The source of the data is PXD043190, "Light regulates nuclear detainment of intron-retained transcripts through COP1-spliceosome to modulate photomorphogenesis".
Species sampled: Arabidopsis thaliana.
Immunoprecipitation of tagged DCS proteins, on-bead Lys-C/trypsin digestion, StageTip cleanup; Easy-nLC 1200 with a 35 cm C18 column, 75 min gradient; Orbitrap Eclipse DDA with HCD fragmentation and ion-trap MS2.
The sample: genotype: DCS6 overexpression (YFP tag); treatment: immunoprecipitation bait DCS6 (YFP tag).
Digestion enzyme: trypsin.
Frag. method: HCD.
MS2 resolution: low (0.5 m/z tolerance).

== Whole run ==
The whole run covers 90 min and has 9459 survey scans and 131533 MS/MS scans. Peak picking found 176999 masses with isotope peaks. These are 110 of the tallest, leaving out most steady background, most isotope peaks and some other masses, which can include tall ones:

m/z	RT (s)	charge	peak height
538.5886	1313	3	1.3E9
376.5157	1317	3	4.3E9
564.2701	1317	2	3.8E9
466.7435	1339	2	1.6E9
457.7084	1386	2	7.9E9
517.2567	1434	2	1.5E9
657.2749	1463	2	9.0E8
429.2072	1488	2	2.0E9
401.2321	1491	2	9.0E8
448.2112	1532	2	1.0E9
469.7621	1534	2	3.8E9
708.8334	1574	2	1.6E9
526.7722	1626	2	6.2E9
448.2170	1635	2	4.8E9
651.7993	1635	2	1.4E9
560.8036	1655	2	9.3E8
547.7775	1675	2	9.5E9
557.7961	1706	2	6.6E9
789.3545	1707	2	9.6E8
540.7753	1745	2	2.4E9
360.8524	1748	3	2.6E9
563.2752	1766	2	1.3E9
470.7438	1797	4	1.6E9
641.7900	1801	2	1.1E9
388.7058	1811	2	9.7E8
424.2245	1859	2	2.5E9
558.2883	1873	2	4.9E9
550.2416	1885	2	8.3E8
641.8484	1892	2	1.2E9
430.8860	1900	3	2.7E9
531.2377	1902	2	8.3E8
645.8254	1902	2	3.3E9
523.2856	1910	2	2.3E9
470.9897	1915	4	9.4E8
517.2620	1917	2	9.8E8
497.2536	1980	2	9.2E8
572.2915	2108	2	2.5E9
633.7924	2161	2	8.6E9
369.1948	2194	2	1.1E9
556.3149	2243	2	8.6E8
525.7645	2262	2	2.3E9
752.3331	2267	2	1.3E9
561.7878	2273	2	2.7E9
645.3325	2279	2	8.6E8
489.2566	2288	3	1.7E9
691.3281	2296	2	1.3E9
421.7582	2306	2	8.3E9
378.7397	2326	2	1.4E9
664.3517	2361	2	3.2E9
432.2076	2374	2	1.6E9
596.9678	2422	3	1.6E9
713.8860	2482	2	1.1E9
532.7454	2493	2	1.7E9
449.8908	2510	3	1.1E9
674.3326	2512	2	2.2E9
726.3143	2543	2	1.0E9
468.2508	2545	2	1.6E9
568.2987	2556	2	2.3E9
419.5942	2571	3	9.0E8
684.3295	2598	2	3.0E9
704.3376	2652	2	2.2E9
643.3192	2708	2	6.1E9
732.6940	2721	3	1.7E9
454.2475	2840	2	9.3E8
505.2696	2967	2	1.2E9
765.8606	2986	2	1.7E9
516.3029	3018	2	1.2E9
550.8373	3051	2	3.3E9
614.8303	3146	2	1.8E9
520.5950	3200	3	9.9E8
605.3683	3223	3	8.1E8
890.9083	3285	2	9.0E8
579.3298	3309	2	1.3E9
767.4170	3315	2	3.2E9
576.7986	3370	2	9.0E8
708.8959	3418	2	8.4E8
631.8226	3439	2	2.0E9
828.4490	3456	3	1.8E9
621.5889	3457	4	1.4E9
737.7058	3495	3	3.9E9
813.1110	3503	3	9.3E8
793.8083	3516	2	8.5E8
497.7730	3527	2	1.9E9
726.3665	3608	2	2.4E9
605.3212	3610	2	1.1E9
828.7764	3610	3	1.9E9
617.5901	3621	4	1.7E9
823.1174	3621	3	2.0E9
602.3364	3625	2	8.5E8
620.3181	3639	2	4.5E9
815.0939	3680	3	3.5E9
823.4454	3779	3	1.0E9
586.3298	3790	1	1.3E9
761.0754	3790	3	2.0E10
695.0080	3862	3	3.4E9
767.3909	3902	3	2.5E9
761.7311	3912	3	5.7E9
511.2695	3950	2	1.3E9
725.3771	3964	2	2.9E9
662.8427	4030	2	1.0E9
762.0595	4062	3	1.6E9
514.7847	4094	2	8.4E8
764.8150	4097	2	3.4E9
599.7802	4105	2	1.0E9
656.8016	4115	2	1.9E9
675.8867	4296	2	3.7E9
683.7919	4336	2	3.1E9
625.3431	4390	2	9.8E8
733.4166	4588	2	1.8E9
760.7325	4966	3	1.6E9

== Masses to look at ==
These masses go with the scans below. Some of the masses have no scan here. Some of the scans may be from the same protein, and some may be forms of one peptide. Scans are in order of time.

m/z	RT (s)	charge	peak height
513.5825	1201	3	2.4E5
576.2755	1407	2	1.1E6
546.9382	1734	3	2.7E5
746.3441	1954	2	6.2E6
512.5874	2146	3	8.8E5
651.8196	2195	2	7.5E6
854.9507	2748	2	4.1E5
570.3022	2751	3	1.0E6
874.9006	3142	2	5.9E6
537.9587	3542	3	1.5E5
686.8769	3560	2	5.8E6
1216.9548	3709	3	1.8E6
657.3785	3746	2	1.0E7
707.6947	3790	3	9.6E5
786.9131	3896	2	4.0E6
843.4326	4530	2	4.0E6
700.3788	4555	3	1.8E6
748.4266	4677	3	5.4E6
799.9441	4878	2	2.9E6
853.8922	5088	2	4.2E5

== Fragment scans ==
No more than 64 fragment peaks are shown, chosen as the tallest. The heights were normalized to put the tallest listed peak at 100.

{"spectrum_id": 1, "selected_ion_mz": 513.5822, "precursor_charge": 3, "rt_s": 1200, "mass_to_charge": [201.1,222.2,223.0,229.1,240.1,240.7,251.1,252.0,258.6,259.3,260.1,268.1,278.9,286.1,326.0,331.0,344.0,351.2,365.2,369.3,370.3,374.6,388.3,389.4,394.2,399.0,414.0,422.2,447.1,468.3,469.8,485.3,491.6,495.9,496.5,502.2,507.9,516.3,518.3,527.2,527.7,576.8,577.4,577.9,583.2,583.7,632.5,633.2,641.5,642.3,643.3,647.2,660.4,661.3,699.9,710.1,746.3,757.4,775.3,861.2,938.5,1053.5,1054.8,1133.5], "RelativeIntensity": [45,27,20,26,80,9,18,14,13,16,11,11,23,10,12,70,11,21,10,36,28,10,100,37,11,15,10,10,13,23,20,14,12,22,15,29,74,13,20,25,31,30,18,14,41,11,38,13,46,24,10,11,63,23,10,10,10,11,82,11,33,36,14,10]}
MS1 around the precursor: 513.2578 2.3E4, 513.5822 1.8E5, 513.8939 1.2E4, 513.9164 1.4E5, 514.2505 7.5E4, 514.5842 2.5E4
Identified fragments:
240.1  b2-H2O
331.0  y7++
369.3  b3-H2O
388.3  y4 or y8++
468.3  b4-H2O
469.8  y9++
507.9  parent-H2O+++
516.3  y5
527.7  y10++
641.5  y12++
660.4  y7
661.3  y7 13C
757.4  y8-H2O
775.3  y8
938.5  y9
1053.5  y10
Call: EKEVDYDGSKPSGK (confidence 99%)
Source protein: hypothetical protein (AT9943_LOCUS5034, A0A7G2E565)

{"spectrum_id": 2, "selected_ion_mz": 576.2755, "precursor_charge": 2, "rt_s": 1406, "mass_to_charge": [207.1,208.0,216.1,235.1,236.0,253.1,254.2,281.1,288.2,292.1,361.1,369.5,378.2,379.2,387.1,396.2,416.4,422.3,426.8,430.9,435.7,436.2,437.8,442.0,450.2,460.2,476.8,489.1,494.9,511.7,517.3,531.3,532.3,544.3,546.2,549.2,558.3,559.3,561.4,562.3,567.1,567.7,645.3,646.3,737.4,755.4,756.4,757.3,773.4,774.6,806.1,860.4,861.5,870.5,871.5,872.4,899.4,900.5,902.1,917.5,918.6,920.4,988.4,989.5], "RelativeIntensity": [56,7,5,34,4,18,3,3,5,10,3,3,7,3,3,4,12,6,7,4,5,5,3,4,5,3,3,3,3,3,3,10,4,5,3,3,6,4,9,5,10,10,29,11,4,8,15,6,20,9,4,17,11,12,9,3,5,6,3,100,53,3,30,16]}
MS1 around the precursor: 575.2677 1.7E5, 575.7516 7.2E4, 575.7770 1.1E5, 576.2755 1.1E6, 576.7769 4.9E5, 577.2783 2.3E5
Identified fragments:
207.1  a2
235.1  b2
288.2  y2
292.1  b3
361.1  b4-H2O
379.2  b4
416.4  y3
531.3  y4
532.3  y4 13C
567.1  parent-H2O++
645.3  y5
646.3  y5 13C
755.4  y6-H2O
756.4  y6-NH3
757.3  y6-NH3 13C
773.4  y6
860.4  y7
861.5  y7 13C
899.4  y8-H2O
900.5  y8-NH3
917.5  y8
918.6  y8 13C
988.4  y9
989.5  y9 13C
Call: YAGSQNDQIR (confidence 99%)
Source protein: 26S proteasome non-ATPase regulatory subunit 2 homolog A (RPN1A, Q9SIV2)

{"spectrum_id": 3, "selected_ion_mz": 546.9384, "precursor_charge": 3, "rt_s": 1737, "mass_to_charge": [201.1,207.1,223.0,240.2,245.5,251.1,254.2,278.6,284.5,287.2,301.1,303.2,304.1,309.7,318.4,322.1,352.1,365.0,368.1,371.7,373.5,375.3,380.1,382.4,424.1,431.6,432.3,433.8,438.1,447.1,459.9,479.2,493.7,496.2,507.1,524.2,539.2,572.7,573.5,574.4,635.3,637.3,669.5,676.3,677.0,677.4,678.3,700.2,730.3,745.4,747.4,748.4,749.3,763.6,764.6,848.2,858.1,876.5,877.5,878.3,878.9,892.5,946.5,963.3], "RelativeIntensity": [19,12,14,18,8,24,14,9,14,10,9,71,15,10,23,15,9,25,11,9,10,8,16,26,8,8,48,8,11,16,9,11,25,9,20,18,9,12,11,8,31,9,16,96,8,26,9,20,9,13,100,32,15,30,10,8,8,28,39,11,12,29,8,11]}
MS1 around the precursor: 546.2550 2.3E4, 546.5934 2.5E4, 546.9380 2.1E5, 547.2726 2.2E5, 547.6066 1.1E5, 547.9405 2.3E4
Identified fragments:
251.1  b2
254.2  b4++
303.2  y2
318.4  b5++
382.4  b6++
432.3  y3
635.3  b5
676.3  y5
745.4  b6-H2O
747.4  y6
748.4  y6 13C
763.6  y12++
876.5  y7
892.5  b7
Call: IHQQQQEAMLEQR (confidence 99%)
Source protein: Protein PHYTOCHROME KINASE SUBSTRATE 2 (PKS2, Q9M9T4)

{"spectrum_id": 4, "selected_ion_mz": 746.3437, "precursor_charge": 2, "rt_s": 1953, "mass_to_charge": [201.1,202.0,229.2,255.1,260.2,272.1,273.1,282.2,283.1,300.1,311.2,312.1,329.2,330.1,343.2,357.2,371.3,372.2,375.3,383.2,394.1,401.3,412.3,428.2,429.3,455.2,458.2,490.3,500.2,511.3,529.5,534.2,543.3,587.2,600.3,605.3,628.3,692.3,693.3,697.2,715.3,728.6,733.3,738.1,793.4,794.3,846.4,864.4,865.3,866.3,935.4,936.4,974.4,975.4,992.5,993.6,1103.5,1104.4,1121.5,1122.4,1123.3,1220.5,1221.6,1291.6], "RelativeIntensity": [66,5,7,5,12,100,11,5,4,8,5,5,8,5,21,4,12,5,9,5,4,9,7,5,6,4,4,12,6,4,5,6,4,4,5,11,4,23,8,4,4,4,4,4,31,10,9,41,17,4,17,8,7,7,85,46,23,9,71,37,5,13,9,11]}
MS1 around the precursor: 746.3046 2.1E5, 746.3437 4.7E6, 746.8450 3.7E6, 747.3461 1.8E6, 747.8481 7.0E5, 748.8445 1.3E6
Identified fragments:
201.1  b2
255.1  b3-NH3
260.2  y2
272.1  b3
343.2  a4
357.2  y3-H2O
371.3  b4
375.3  y3
490.3  y4
500.2  b5
587.2  y5-H2O
600.3  a7
605.3  y5
628.3  b7
692.3  y6
693.3  y6 13C
793.4  y7
794.3  y7 13C
846.4  y8-H2O
864.4  y8
865.3  y8 13C
935.4  y9
936.4  y9 13C
992.5  y10
993.6  y10 13C
1103.5  y11-H2O
1104.4  y11-H2O 13C
1121.5  y11
1122.4  y11 13C
1220.5  y12
1221.6  y12 13C
1291.6  y13
Call: AEAVEGAATSDDDLK (confidence 99%)
Source protein: SKP1-like protein 1A (SKP1A, Q39255)

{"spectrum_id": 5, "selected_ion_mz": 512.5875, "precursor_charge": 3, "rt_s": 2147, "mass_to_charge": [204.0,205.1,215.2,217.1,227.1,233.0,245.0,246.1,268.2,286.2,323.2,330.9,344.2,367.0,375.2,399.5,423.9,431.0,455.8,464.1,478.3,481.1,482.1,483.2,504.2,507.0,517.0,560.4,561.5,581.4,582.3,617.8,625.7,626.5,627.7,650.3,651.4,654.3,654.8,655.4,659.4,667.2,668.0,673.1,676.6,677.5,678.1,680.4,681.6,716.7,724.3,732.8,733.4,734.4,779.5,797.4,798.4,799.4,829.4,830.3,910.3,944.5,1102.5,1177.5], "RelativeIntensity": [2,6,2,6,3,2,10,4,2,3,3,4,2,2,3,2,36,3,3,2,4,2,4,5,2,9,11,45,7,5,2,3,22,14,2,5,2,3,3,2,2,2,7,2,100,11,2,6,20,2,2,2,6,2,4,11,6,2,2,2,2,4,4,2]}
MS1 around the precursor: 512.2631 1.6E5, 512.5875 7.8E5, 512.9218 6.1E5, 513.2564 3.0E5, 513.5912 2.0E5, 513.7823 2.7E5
Identified fragments:
268.2  b3-H2O
286.2  b3
330.9  y5++
375.2  y3
423.9  y7++
507.0  parent-H2O+++
517.0  y9++ or b10++
560.4  y10++
581.4  b11++
625.7  y11++
676.6  y12++
681.6  b13++
732.8  y13++
944.5  y8-NH3
Call: ALTMSADGERESLR (confidence 99%)
Source protein: 26S proteasome non-ATPase regulatory subunit 2 homolog A (RPN1A, Q9SIV2)

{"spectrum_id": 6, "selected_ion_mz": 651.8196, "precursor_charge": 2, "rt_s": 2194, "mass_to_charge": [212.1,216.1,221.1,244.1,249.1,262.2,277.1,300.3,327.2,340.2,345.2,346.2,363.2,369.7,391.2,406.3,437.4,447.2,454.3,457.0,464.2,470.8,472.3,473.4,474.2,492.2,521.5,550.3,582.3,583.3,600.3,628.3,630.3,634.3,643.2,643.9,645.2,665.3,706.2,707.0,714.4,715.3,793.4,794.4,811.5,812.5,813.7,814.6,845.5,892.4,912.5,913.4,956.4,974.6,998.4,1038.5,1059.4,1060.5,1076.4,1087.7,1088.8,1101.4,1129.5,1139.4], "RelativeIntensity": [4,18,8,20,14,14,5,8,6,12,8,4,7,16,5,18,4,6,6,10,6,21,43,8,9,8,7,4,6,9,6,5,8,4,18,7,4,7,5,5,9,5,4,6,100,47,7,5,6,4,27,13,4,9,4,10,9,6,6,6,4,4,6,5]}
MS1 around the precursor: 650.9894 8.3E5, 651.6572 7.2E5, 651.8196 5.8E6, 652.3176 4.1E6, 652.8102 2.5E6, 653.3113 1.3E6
Identified fragments:
216.1  a3
244.1  b3
262.2  y2
363.2  a4
391.2  b4
406.3  y7++
454.3  y4-H2O
457.0  y8++
464.2  a5
472.3  y4
473.4  y4 13C
474.2  b5-H2O
492.2  b5
582.3  y5-H2O
583.3  y5-NH3
600.3  y5
643.2  parent-H2O++
714.4  y6
715.3  y6 13C
793.4  y7-H2O
794.4  y7-NH3
811.5  y7
812.5  y7 13C
912.5  y8
913.4  y8 13C
1059.4  y9
1060.5  y9 13C
1139.4  b11-NH3
Call: GGEFTPNQPIDK (confidence 99%)
Source protein: Thiohydroximate-O-sulfate sulfur/sulfate-lyase (nitrile-forming) NSP1 (NSP1, Q9SDM9) (or a close relative)

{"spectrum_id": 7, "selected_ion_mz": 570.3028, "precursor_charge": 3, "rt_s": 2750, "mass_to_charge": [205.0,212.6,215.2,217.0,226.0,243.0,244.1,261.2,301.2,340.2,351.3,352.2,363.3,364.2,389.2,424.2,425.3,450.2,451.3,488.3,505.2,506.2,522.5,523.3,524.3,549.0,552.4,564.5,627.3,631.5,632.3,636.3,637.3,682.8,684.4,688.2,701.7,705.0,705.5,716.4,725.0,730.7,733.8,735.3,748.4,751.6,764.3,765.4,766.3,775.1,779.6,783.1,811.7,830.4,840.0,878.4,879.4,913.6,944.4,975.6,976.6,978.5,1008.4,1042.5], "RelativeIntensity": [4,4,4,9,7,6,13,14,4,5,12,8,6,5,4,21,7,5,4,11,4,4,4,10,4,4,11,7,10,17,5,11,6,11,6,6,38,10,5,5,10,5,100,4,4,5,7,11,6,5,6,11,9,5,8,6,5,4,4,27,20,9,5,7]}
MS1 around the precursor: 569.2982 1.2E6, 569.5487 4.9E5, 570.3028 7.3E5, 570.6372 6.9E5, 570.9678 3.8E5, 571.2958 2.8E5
Identified fragments:
212.6  y3++
244.1  b3
261.2  y2
301.2  b4
424.2  y3
425.3  y3 13C
488.3  y8++
505.2  b6
506.2  y4-NH3
523.3  y4
524.3  y4 13C
552.4  y9++
631.5  y11++
636.3  y5
637.3  y5 13C
705.0  y12++
725.0  b14++
733.8  y13++
748.4  y6-NH3
765.4  y6
766.3  y6 13C
783.1  y14++
811.7  y15++
944.4  b10
975.6  y8
976.6  y8 13C
Call: SGVGM[Oxidation]GTKPLELVYNK (confidence 99%)
Source protein: Subtilisin-like protease SBT1.8 (SBT1.8, Q9ZUF6)

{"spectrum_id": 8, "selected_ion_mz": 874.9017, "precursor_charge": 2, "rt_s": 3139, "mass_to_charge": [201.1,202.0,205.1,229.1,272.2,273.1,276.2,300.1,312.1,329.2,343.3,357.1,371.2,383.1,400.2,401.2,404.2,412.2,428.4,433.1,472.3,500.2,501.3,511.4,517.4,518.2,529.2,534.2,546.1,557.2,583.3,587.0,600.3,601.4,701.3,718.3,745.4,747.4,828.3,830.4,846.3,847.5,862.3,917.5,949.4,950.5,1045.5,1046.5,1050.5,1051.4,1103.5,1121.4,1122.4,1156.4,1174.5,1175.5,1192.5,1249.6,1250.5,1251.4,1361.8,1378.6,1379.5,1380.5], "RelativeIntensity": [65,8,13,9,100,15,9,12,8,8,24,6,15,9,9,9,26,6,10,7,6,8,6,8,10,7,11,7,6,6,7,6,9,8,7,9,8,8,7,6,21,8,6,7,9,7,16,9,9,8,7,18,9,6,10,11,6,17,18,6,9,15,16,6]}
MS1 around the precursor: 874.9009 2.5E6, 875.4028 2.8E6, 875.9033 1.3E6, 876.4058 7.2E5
Compared with scan 4, this peptide measures about 257.12 Da heavier. Recurring here: that scan's b2, b3, b4 and b5. Shifted by that mass: that scan's y2 to 517.4 (y4 here), y4 to 747.4 (y6 here), y5 to 862.3 (y7 here), y6 to 949.4 (y8 here), y7 to 1050.5 (y9 here).
Identified fragments:
201.1  b2
205.1  y1
272.2  b3
276.2  y2
343.3  a4
371.2  b4
404.2  y3
472.3  a5
500.2  b5
517.4  y4
557.2  b6
600.3  a7
747.4  y6
830.4  y16-H2O++
862.3  y7
949.4  y8
1050.5  y9
1103.5  y10-H2O
1121.4  y10
1122.4  y10 13C
1174.5  y11-H2O
1175.5  y11-NH3
1192.5  y11
1249.6  y12
1378.6  y13
1379.5  y13 13C
Call: AEAVEGAATSDDDLKAW (confidence 99%)
Source protein: SKP1-like protein 1A (SKP1A, Q39255)

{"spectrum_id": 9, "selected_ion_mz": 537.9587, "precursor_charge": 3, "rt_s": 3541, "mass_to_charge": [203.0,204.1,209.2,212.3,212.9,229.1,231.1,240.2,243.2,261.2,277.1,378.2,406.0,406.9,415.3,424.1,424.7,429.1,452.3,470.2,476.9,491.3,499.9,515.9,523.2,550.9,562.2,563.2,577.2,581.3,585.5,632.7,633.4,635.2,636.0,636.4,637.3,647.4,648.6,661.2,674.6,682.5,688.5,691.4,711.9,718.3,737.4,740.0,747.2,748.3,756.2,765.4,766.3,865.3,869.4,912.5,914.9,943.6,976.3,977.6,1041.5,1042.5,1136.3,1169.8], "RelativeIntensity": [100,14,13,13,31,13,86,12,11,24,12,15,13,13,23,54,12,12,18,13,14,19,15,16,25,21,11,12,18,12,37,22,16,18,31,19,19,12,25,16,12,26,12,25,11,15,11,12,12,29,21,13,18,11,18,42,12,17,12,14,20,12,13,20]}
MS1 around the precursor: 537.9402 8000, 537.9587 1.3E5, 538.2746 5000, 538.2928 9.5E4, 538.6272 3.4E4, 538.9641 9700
Identified fragments:
203.0  a2
212.9  y3++ or b2-H2O
231.1  b2
261.2  y2
415.3  b7-H2O++ or a4
424.1  y3 or b7++
523.2  y4
585.5  y9++
635.2  y10++
636.4  y5
691.4  y11++
756.2  y12++
765.4  y6
912.5  y7
976.3  b8
1041.5  y8
1042.5  y8 13C
Call: TEIVKEFELVYNK (confidence 99%)
Source protein: ATP synthase subunit delta, chloroplastic (ATPD, Q9SSS9)

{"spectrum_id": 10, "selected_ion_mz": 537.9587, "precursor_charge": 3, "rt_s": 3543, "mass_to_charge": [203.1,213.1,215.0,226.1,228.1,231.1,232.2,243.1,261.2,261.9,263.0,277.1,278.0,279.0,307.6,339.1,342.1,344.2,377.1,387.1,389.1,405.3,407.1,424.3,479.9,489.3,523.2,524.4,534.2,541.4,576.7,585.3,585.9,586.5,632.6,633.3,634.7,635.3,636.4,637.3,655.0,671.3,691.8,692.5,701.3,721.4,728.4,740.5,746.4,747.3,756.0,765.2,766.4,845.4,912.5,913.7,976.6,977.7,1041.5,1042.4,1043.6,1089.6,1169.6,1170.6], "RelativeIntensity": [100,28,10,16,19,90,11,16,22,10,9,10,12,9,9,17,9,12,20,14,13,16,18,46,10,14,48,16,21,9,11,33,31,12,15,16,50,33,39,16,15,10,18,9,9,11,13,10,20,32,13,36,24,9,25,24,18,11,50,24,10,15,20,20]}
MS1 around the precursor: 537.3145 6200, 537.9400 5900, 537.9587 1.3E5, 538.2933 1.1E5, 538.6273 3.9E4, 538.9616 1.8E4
The same precursor as scan 9 and at about the same time. The peaks in common include scan 9's y2, y4, y5, y7, y8, y9++, y10++ and y12++.
Identified fragments:
203.1  a2
231.1  b2
243.1  y2-H2O
261.2  y2
344.2  b3
424.3  y3
479.9  b8-H2O++
523.2  y4
524.4  y4 13C
585.3  y9++
634.7  y10++
636.4  y5
637.3  y5 13C
756.0  y12++
912.5  y7
976.6  b8
977.7  b8 13C
1041.5  y8
1042.4  y8 13C
1089.6  b9
1169.6  y9
Call: TEIVKEFELVYNK (confidence 99%)
Source protein: ATP synthase subunit delta, chloroplastic (ATPD, Q9SSS9)

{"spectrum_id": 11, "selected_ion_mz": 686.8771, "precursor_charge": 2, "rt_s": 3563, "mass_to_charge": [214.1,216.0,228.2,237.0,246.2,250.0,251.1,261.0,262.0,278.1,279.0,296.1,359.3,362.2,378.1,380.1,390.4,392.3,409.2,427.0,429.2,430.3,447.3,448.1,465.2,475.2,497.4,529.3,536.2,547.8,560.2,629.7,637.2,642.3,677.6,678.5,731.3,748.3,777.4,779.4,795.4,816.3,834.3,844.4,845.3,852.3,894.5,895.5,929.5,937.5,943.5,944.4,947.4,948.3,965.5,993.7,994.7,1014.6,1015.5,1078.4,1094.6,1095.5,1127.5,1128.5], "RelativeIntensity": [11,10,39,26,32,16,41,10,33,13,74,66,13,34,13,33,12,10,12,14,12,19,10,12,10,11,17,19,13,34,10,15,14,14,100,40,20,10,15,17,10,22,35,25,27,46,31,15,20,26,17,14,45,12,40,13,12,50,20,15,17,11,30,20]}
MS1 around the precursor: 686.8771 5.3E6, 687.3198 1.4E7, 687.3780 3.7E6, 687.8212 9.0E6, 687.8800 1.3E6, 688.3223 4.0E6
Identified fragments:
228.2  y2-H2O
246.2  y2
251.1  a2
261.0  b2-H2O
279.0  b2
359.3  y3
362.2  b3-H2O
380.1  b3
390.4  y7++
430.3  y4
497.4  y9++
529.3  y5
547.8  y10++
642.3  y6
677.6  parent-H2O++
731.3  b6
779.4  y7
816.3  a7
844.4  b7
894.5  y8
895.5  y8 13C
943.5  b8
993.7  y9
1014.6  b9
1015.5  b9 13C
1094.6  y10
1095.5  y10 13C
1127.5  b10
1128.5  b10 13C
Call: DYTVDHIVAIVK (confidence 99%)
Source protein: Subtilisin-like protease SBT1.8 (SBT1.8, Q9ZUF6)

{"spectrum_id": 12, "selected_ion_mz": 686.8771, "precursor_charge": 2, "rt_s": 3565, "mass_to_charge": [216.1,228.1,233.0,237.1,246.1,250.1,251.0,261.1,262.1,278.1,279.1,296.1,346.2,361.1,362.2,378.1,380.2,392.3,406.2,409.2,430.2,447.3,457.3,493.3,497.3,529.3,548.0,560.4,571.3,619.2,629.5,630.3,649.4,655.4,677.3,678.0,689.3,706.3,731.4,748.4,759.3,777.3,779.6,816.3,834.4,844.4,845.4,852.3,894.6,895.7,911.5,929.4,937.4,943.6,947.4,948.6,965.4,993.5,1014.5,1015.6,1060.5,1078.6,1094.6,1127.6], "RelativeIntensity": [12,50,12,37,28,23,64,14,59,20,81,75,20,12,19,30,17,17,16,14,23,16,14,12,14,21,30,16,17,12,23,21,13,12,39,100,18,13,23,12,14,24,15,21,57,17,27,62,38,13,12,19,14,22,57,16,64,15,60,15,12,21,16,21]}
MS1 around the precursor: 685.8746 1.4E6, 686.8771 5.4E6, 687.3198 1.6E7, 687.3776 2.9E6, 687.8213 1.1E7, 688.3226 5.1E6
The same precursor as scan 11 and at about the same time. Recurring here: scan 11's y4, y5, y7, y8, y9, y9++, y10 and y10++.
Identified fragments:
228.1  y2-H2O
246.1  y2
251.0  a2
261.1  b2-H2O
279.1  b2
362.2  b3-H2O
380.2  b3
430.2  y4
497.3  y9++
529.3  y5
548.0  y10++
629.5  y11++
678.0  parent-H2O++
731.4  b6
779.6  y7
844.4  b7
894.6  y8
895.7  y8 13C
943.6  b8
993.5  y9
1014.5  b9
1015.6  b9 13C
1094.6  y10
1127.6  b10
Call: DYTVDHIVAIVK (confidence 99%)
Source protein: Subtilisin-like protease SBT1.8 (SBT1.8, Q9ZUF6)

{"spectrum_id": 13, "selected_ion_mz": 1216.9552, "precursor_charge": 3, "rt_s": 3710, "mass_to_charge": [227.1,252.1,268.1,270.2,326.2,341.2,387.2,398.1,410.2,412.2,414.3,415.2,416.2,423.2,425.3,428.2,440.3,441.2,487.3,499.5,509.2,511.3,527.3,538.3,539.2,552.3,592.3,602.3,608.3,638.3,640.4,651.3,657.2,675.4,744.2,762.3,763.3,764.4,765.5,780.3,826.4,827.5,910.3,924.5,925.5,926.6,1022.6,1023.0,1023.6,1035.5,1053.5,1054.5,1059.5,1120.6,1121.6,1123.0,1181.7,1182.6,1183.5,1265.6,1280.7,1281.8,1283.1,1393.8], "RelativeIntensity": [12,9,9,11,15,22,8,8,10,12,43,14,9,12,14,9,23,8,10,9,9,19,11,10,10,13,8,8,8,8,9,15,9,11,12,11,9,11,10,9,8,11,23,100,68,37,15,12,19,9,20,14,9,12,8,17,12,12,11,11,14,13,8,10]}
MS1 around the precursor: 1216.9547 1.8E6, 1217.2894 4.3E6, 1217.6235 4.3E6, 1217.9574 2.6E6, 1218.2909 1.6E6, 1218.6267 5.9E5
Identified fragments:
414.3  y4
415.2  y4 13C
527.3  y10++
592.3  b7
602.3  y6
762.3  b9-H2O
780.3  b9
827.5  y8
924.5  y9
925.5  y9 13C
1022.6  y19++
1035.5  y10-H2O
1053.5  y10
1054.5  y10 13C
1120.6  b13
1121.6  b13 13C
1181.7  y11
1280.7  y12
1281.8  y12 13C
1393.8  y13
Call: ASSDSGSTSPTAAVSVEAPEPVEVIVKEPPQSTPAVK (confidence 90%)
Source protein: Light-harvesting complex-like protein 3 isotype 1, chloroplastic (LIL3.1, Q9SYX1)

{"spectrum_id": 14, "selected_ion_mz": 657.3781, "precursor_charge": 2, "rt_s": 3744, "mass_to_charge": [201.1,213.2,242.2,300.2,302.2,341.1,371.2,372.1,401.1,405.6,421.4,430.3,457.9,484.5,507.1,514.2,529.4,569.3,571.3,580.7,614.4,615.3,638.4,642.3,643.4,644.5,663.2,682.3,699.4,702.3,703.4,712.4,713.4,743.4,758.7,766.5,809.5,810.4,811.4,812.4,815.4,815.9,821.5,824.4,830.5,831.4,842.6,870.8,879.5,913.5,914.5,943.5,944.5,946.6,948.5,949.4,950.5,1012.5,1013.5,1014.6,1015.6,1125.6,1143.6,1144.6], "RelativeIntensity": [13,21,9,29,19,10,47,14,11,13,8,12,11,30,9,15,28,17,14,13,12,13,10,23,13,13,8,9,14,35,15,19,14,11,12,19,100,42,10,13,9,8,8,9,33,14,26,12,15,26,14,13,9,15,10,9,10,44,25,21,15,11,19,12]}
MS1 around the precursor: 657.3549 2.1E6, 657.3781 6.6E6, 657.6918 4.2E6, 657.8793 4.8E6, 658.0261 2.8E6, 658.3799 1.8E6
Identified fragments:
300.2  b3
302.2  y3
371.2  b4
372.1  b4 13C
702.3  y7
703.4  y7 13C
766.5  b8
830.5  y8
831.4  y8 13C
913.5  b9
914.5  b9 13C
943.5  y9
944.5  y9 13C
1012.5  b10
1013.5  b10 13C
1014.6  y10
1015.6  y10 13C
1125.6  b11
1143.6  y11
1144.6  y11 13C
Call: AVEAIKPGM[Oxidation]VLGL (confidence 98%)
Source protein: Probable ribose-5-phosphate isomerase 3, chloroplastic (RPI3, Q9S726)

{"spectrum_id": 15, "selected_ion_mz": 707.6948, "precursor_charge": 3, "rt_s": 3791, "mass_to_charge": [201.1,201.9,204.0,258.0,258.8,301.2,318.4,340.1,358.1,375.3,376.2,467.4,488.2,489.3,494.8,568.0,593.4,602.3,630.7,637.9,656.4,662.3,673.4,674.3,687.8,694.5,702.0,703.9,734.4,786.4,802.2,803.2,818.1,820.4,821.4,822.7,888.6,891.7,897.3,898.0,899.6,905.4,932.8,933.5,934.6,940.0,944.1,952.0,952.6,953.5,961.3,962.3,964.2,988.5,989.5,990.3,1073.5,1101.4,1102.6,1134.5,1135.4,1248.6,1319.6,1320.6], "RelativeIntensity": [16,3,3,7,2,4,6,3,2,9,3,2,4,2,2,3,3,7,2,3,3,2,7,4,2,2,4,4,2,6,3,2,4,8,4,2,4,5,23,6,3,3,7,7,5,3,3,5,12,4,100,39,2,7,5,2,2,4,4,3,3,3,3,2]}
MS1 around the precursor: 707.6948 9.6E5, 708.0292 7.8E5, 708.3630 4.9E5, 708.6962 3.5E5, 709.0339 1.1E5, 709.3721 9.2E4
Identified fragments:
201.1  b2
204.0  y2
258.0  b3
375.3  y4
376.2  y4 13C
488.2  y5
494.8  y10++
602.3  y6
656.4  y7-NH3
673.4  y7
674.3  y7 13C
703.9  y13++
820.4  y8
821.4  y8 13C
897.3  y17++
961.3  y19++
988.5  y10
989.5  y10 13C
Call: TVGAGTLDRDFPAFANLGNGK (confidence 99%)
Source protein: Subtilisin-like protease SBT1.8 (SBT1.8, Q9ZUF6)

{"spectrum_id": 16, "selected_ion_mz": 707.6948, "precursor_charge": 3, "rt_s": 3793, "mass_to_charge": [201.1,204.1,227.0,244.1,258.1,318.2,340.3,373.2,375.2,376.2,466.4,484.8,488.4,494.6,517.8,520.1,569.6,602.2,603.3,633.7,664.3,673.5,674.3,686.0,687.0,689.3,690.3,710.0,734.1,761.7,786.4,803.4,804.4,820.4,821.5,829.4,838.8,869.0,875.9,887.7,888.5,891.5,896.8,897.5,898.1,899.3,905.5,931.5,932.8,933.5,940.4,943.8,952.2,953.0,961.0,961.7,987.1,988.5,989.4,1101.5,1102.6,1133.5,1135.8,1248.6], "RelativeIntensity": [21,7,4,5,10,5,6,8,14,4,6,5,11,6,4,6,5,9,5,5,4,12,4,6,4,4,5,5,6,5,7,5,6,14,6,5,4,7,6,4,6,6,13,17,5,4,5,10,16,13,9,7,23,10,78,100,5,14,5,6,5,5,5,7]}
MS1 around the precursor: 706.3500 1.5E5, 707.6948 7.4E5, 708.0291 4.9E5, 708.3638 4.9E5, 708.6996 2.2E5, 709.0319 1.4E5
Same precursor as scan 15 and at about the same time. Recurring here: scan 15's y4, y5, y6, y7, y8, y10, y17++ and y19++.
Identified fragments:
201.1  b2
204.1  y2
258.1  b3
318.2  y3
375.2  y4
376.2  y4 13C
484.8  b10-H2O++
488.4  y5
602.2  y6
673.5  y7
674.3  y7 13C
803.4  y8-NH3
820.4  y8
821.5  y8 13C
891.5  y9
897.5  y17++
932.8  y18++
952.2  y19-H2O++
961.0  y19++
988.5  y10
989.4  y10 13C
1133.5  b11
Call: TVGAGTLDRDFPAFANLGNGK (confidence 99%)
Source protein: Subtilisin-like protease SBT1.8 (SBT1.8, Q9ZUF6)

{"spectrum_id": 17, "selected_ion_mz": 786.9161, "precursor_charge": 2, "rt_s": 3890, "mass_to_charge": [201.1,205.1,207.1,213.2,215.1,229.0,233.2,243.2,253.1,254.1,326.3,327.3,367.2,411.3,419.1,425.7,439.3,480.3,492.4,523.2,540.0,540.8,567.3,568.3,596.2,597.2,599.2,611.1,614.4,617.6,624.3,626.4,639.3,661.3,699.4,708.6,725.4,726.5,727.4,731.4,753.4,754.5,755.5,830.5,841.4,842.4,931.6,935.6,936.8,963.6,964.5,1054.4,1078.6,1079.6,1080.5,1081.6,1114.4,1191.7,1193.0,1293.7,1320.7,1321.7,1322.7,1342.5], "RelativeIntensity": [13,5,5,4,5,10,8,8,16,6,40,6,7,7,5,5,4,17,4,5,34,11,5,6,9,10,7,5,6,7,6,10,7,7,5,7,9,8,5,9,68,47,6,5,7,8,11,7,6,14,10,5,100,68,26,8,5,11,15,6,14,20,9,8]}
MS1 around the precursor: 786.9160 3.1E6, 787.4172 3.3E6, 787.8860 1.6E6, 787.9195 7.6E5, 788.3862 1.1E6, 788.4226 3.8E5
Identified fragments:
253.1  y2
367.2  b3
480.3  b4
540.0  b10++
567.3  b5
624.3  b6
725.4  a7
753.4  b7
935.6  a9
963.6  b9
964.5  b9 13C
1078.6  b10
1079.6  b10 13C
1191.7  b11
1320.7  b12
Call: RPIISGEPLDIEAY (confidence 99%)
Source protein: COP9 signalosome complex subunit 1 (CSN1, P45432)

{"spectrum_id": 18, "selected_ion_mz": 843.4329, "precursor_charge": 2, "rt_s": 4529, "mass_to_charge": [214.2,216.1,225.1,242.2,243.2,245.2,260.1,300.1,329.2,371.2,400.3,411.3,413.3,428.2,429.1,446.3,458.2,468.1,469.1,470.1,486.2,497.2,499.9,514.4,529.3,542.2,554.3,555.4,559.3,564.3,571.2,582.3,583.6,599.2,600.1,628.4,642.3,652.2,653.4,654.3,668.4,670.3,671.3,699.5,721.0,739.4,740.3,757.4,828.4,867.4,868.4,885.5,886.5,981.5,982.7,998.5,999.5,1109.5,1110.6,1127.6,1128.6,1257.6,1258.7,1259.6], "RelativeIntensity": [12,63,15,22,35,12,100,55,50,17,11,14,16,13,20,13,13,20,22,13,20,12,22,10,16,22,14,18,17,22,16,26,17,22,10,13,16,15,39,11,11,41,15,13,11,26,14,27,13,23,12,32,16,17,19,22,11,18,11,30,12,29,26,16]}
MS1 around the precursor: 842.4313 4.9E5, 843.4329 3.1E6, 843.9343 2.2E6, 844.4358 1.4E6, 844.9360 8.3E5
Identified fragments:
214.2  a2
225.1  b2-NH3
242.2  b2
243.2  y2-NH3
260.1  y2
371.2  b3
428.2  y4-H2O
446.3  y4
458.2  a4
468.1  b4-H2O
469.1  b4-NH3
486.2  b4
559.3  y5
571.2  a5
582.3  b5-NH3
599.2  b5
600.1  b5 13C
642.3  a6
653.4  b6-NH3
654.3  b6-NH3 13C
670.3  b6
671.3  b6 13C
739.4  b7-H2O
757.4  b7
867.4  b8-H2O
885.5  b8
886.5  b8 13C
981.5  b9-NH3
998.5  b9
999.5  b9 13C
1109.5  b10-H2O
1110.6  b10-H2O 13C
1127.6  b10
1128.6  b10 13C
Call: QLEDIASQLELGEIQ (confidence 99%)
Source protein: ATP synthase subunit delta, chloroplastic (ATPD, Q9SSS9)

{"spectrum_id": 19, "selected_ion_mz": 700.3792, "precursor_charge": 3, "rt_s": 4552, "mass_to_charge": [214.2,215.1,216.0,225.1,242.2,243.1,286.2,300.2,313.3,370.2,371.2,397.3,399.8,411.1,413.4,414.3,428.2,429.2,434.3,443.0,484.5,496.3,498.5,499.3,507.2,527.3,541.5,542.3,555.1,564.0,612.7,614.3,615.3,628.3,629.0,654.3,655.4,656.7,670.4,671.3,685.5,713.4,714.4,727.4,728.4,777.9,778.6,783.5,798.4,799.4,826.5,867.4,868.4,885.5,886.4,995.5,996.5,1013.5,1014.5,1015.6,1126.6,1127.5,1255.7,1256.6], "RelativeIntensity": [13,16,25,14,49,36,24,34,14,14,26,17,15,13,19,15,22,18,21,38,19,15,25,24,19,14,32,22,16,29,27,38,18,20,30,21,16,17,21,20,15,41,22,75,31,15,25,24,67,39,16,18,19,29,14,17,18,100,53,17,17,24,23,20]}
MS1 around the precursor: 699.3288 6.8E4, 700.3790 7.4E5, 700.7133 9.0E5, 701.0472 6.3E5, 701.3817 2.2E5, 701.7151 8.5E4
Identified fragments:
370.2  b3
399.8  b7++
443.0  b8++
498.5  b9-H2O++
507.2  b9++
564.0  b10++
614.3  b5
615.3  b5 13C
628.3  b11++
713.4  b13++
727.4  b6
728.4  b6 13C
777.9  b14++
798.4  b7
799.4  b7 13C
867.4  b8-H2O
868.4  b8-NH3
885.5  b8
886.4  b8 13C
995.5  b9-H2O
1013.5  b9
1014.5  b9 13C
1126.6  b10
1255.7  b11
1256.6  b11 13C
Call: KQLEDIASQLELGEIQLAT (confidence 99%)
Source protein: ATP synthase subunit delta, chloroplastic (ATPD, Q9SSS9)

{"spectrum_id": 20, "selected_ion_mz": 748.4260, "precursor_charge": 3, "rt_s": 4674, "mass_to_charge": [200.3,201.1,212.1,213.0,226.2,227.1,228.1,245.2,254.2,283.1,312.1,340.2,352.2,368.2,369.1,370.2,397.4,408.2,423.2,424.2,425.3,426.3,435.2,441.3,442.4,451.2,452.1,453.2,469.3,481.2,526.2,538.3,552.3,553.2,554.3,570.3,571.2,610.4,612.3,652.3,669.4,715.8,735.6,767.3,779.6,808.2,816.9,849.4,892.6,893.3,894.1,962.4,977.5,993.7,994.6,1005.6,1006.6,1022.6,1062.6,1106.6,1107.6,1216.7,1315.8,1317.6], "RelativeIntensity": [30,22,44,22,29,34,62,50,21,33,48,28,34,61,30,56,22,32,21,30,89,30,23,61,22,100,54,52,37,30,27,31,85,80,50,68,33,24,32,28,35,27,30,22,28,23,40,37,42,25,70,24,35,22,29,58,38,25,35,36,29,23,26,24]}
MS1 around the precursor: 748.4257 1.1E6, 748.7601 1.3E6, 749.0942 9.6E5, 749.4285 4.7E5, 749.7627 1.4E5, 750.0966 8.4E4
Identified fragments:
245.2  y2
352.2  b4-H2O
370.2  b4
451.2  b5-H2O
469.3  b5
552.3  b6-H2O
570.3  b6
571.2  b6 13C
612.3  y6
652.3  y7-NH3
669.4  y7
816.9  b16++
994.6  a10
1005.6  b10-NH3
1006.6  b10-NH3 13C
1022.6  b10
Call: GPNTVTPEILKPDVIGPGVNIL (confidence 90%)
Source protein: Subtilisin-like protease SBT1.8 (SBT1.8, Q9ZUF6)

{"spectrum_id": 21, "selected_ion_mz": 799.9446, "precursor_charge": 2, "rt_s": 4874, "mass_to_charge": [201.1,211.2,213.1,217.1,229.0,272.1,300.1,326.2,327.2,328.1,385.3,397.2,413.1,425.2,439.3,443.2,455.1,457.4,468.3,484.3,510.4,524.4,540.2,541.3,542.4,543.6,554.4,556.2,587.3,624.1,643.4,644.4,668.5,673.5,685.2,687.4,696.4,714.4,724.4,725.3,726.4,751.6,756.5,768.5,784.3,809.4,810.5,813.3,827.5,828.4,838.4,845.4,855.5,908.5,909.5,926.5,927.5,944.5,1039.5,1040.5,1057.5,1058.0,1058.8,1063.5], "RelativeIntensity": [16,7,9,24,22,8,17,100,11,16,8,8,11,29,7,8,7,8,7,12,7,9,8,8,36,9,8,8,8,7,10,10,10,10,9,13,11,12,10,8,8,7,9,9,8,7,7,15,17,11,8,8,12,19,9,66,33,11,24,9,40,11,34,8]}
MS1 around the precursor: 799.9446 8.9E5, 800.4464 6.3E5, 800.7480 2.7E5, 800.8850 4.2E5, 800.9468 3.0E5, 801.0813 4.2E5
Identified fragments:
213.1  b2
217.1  y2
484.3  b5
542.4  y5
543.6  y5 13C
673.5  y6
685.2  b8
724.4  b9-H2O
855.5  b10
908.5  b11-H2O
909.5  b11-H2O 13C
926.5  b11
927.5  b11 13C
1039.5  b12-H2O
1040.5  b12-H2O 13C
1057.5  b12
1058.8  y11
Call: LVTGLGGSGLAMPVEVV (confidence 99%)
Source protein: Probable ribose-5-phosphate isomerase 3, chloroplastic (RPI3, Q9S726)

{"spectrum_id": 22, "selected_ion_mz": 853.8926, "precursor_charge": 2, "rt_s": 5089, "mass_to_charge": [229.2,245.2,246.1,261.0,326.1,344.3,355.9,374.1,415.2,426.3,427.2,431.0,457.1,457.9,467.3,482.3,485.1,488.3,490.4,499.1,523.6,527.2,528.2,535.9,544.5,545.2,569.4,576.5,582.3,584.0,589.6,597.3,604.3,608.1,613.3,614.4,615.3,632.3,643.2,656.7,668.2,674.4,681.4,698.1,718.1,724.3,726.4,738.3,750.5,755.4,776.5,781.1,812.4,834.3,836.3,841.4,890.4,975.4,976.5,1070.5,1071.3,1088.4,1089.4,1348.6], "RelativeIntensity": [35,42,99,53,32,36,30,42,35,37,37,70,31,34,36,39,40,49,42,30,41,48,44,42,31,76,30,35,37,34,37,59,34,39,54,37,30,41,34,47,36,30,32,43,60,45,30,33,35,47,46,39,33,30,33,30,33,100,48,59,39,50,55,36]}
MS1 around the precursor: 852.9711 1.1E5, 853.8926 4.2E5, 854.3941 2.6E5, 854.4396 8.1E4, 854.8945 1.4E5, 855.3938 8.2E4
Identified fragments:
246.1  y2
457.1  b4-NH3
488.3  y4
527.2  b5-H2O
545.2  b5
632.3  b6
975.4  b9
976.5  b9 13C
1070.5  b10-H2O
1071.3  b10-H2O 13C
1348.6  b12
Call: QSEEASIDDLMELVQ (confidence 99%)
Source protein: 26S proteasome non-ATPase regulatory subunit 2 homolog A (RPN1A, Q9SIV2)

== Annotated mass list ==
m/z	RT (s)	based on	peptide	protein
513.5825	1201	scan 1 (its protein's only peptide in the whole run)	EKEVDYDGSKPSGK	hypothetical protein (A0A7G2E565) (rests on one peptide)
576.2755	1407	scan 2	YAGSQNDQIR	RPN1A
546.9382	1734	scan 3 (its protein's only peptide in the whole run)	IHQQQQEAMLEQR	PKS2 (rests on one peptide)
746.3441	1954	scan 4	AEAVEGAATSDDDLK	SKP1A
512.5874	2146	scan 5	ALTMSADGERESLR	RPN1A
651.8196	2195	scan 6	GGEFTPNQPIDK	NSP1 (or a close relative)
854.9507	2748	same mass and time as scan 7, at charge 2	SGVGM[Oxidation]GTKPLELVYNK	SBT1.8
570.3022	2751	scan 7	SGVGM[Oxidation]GTKPLELVYNK	SBT1.8
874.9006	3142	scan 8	AEAVEGAATSDDDLKAW	SKP1A
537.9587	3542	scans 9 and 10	TEIVKEFELVYNK	ATPD
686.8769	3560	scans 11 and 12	DYTVDHIVAIVK	SBT1.8
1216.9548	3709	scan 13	ASSDSGSTSPTAAVSVEAPEPVEVIVKEPPQSTPAVK	LIL3.1
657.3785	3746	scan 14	AVEAIKPGM[Oxidation]VLGL	RPI3
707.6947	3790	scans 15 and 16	TVGAGTLDRDFPAFANLGNGK	SBT1.8
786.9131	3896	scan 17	RPIISGEPLDIEAY	CSN1
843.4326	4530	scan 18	QLEDIASQLELGEIQ	ATPD
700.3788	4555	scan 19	KQLEDIASQLELGEIQLAT	ATPD
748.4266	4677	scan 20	GPNTVTPEILKPDVIGPGVNIL	SBT1.8
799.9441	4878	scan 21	LVTGLGGSGLAMPVEVV	RPI3
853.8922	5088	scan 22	QSEEASIDDLMELVQ	RPN1A

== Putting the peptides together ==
- Scans 2, 5 and 22: 3 peptides of 26S proteasome non-ATPase regulatory subunit 2 homolog A (RPN1A, Q9SIV2). These scans cover residues 124-137, 170-184 and 494-503 of its 891 residues.
- Scans 4 and 8: 2 peptides of SKP1-like protein 1A (SKP1A, Q39255). These scans cover residues 70-86 of its 160 residues.
- Scans 7, 11, 12, 15, 16 and 20: 4 peptides of Subtilisin-like protease SBT1.8 (SBT1.8, Q9ZUF6). These scans cover residues 327-347, 356-371, 487-508 and 625-636 of its 754 residues.
- Scans 9, 10, 18 and 19: 3 peptides of ATP synthase subunit delta, chloroplastic (ATPD, Q9SSS9). These scans cover residues 136-148 and 216-234 of its 234 residues.
- Scans 14 and 21: 2 peptides of Probable ribose-5-phosphate isomerase 3, chloroplastic (RPI3, Q9S726). These scans cover residues 56-68 and 168-184 of its 276 residues.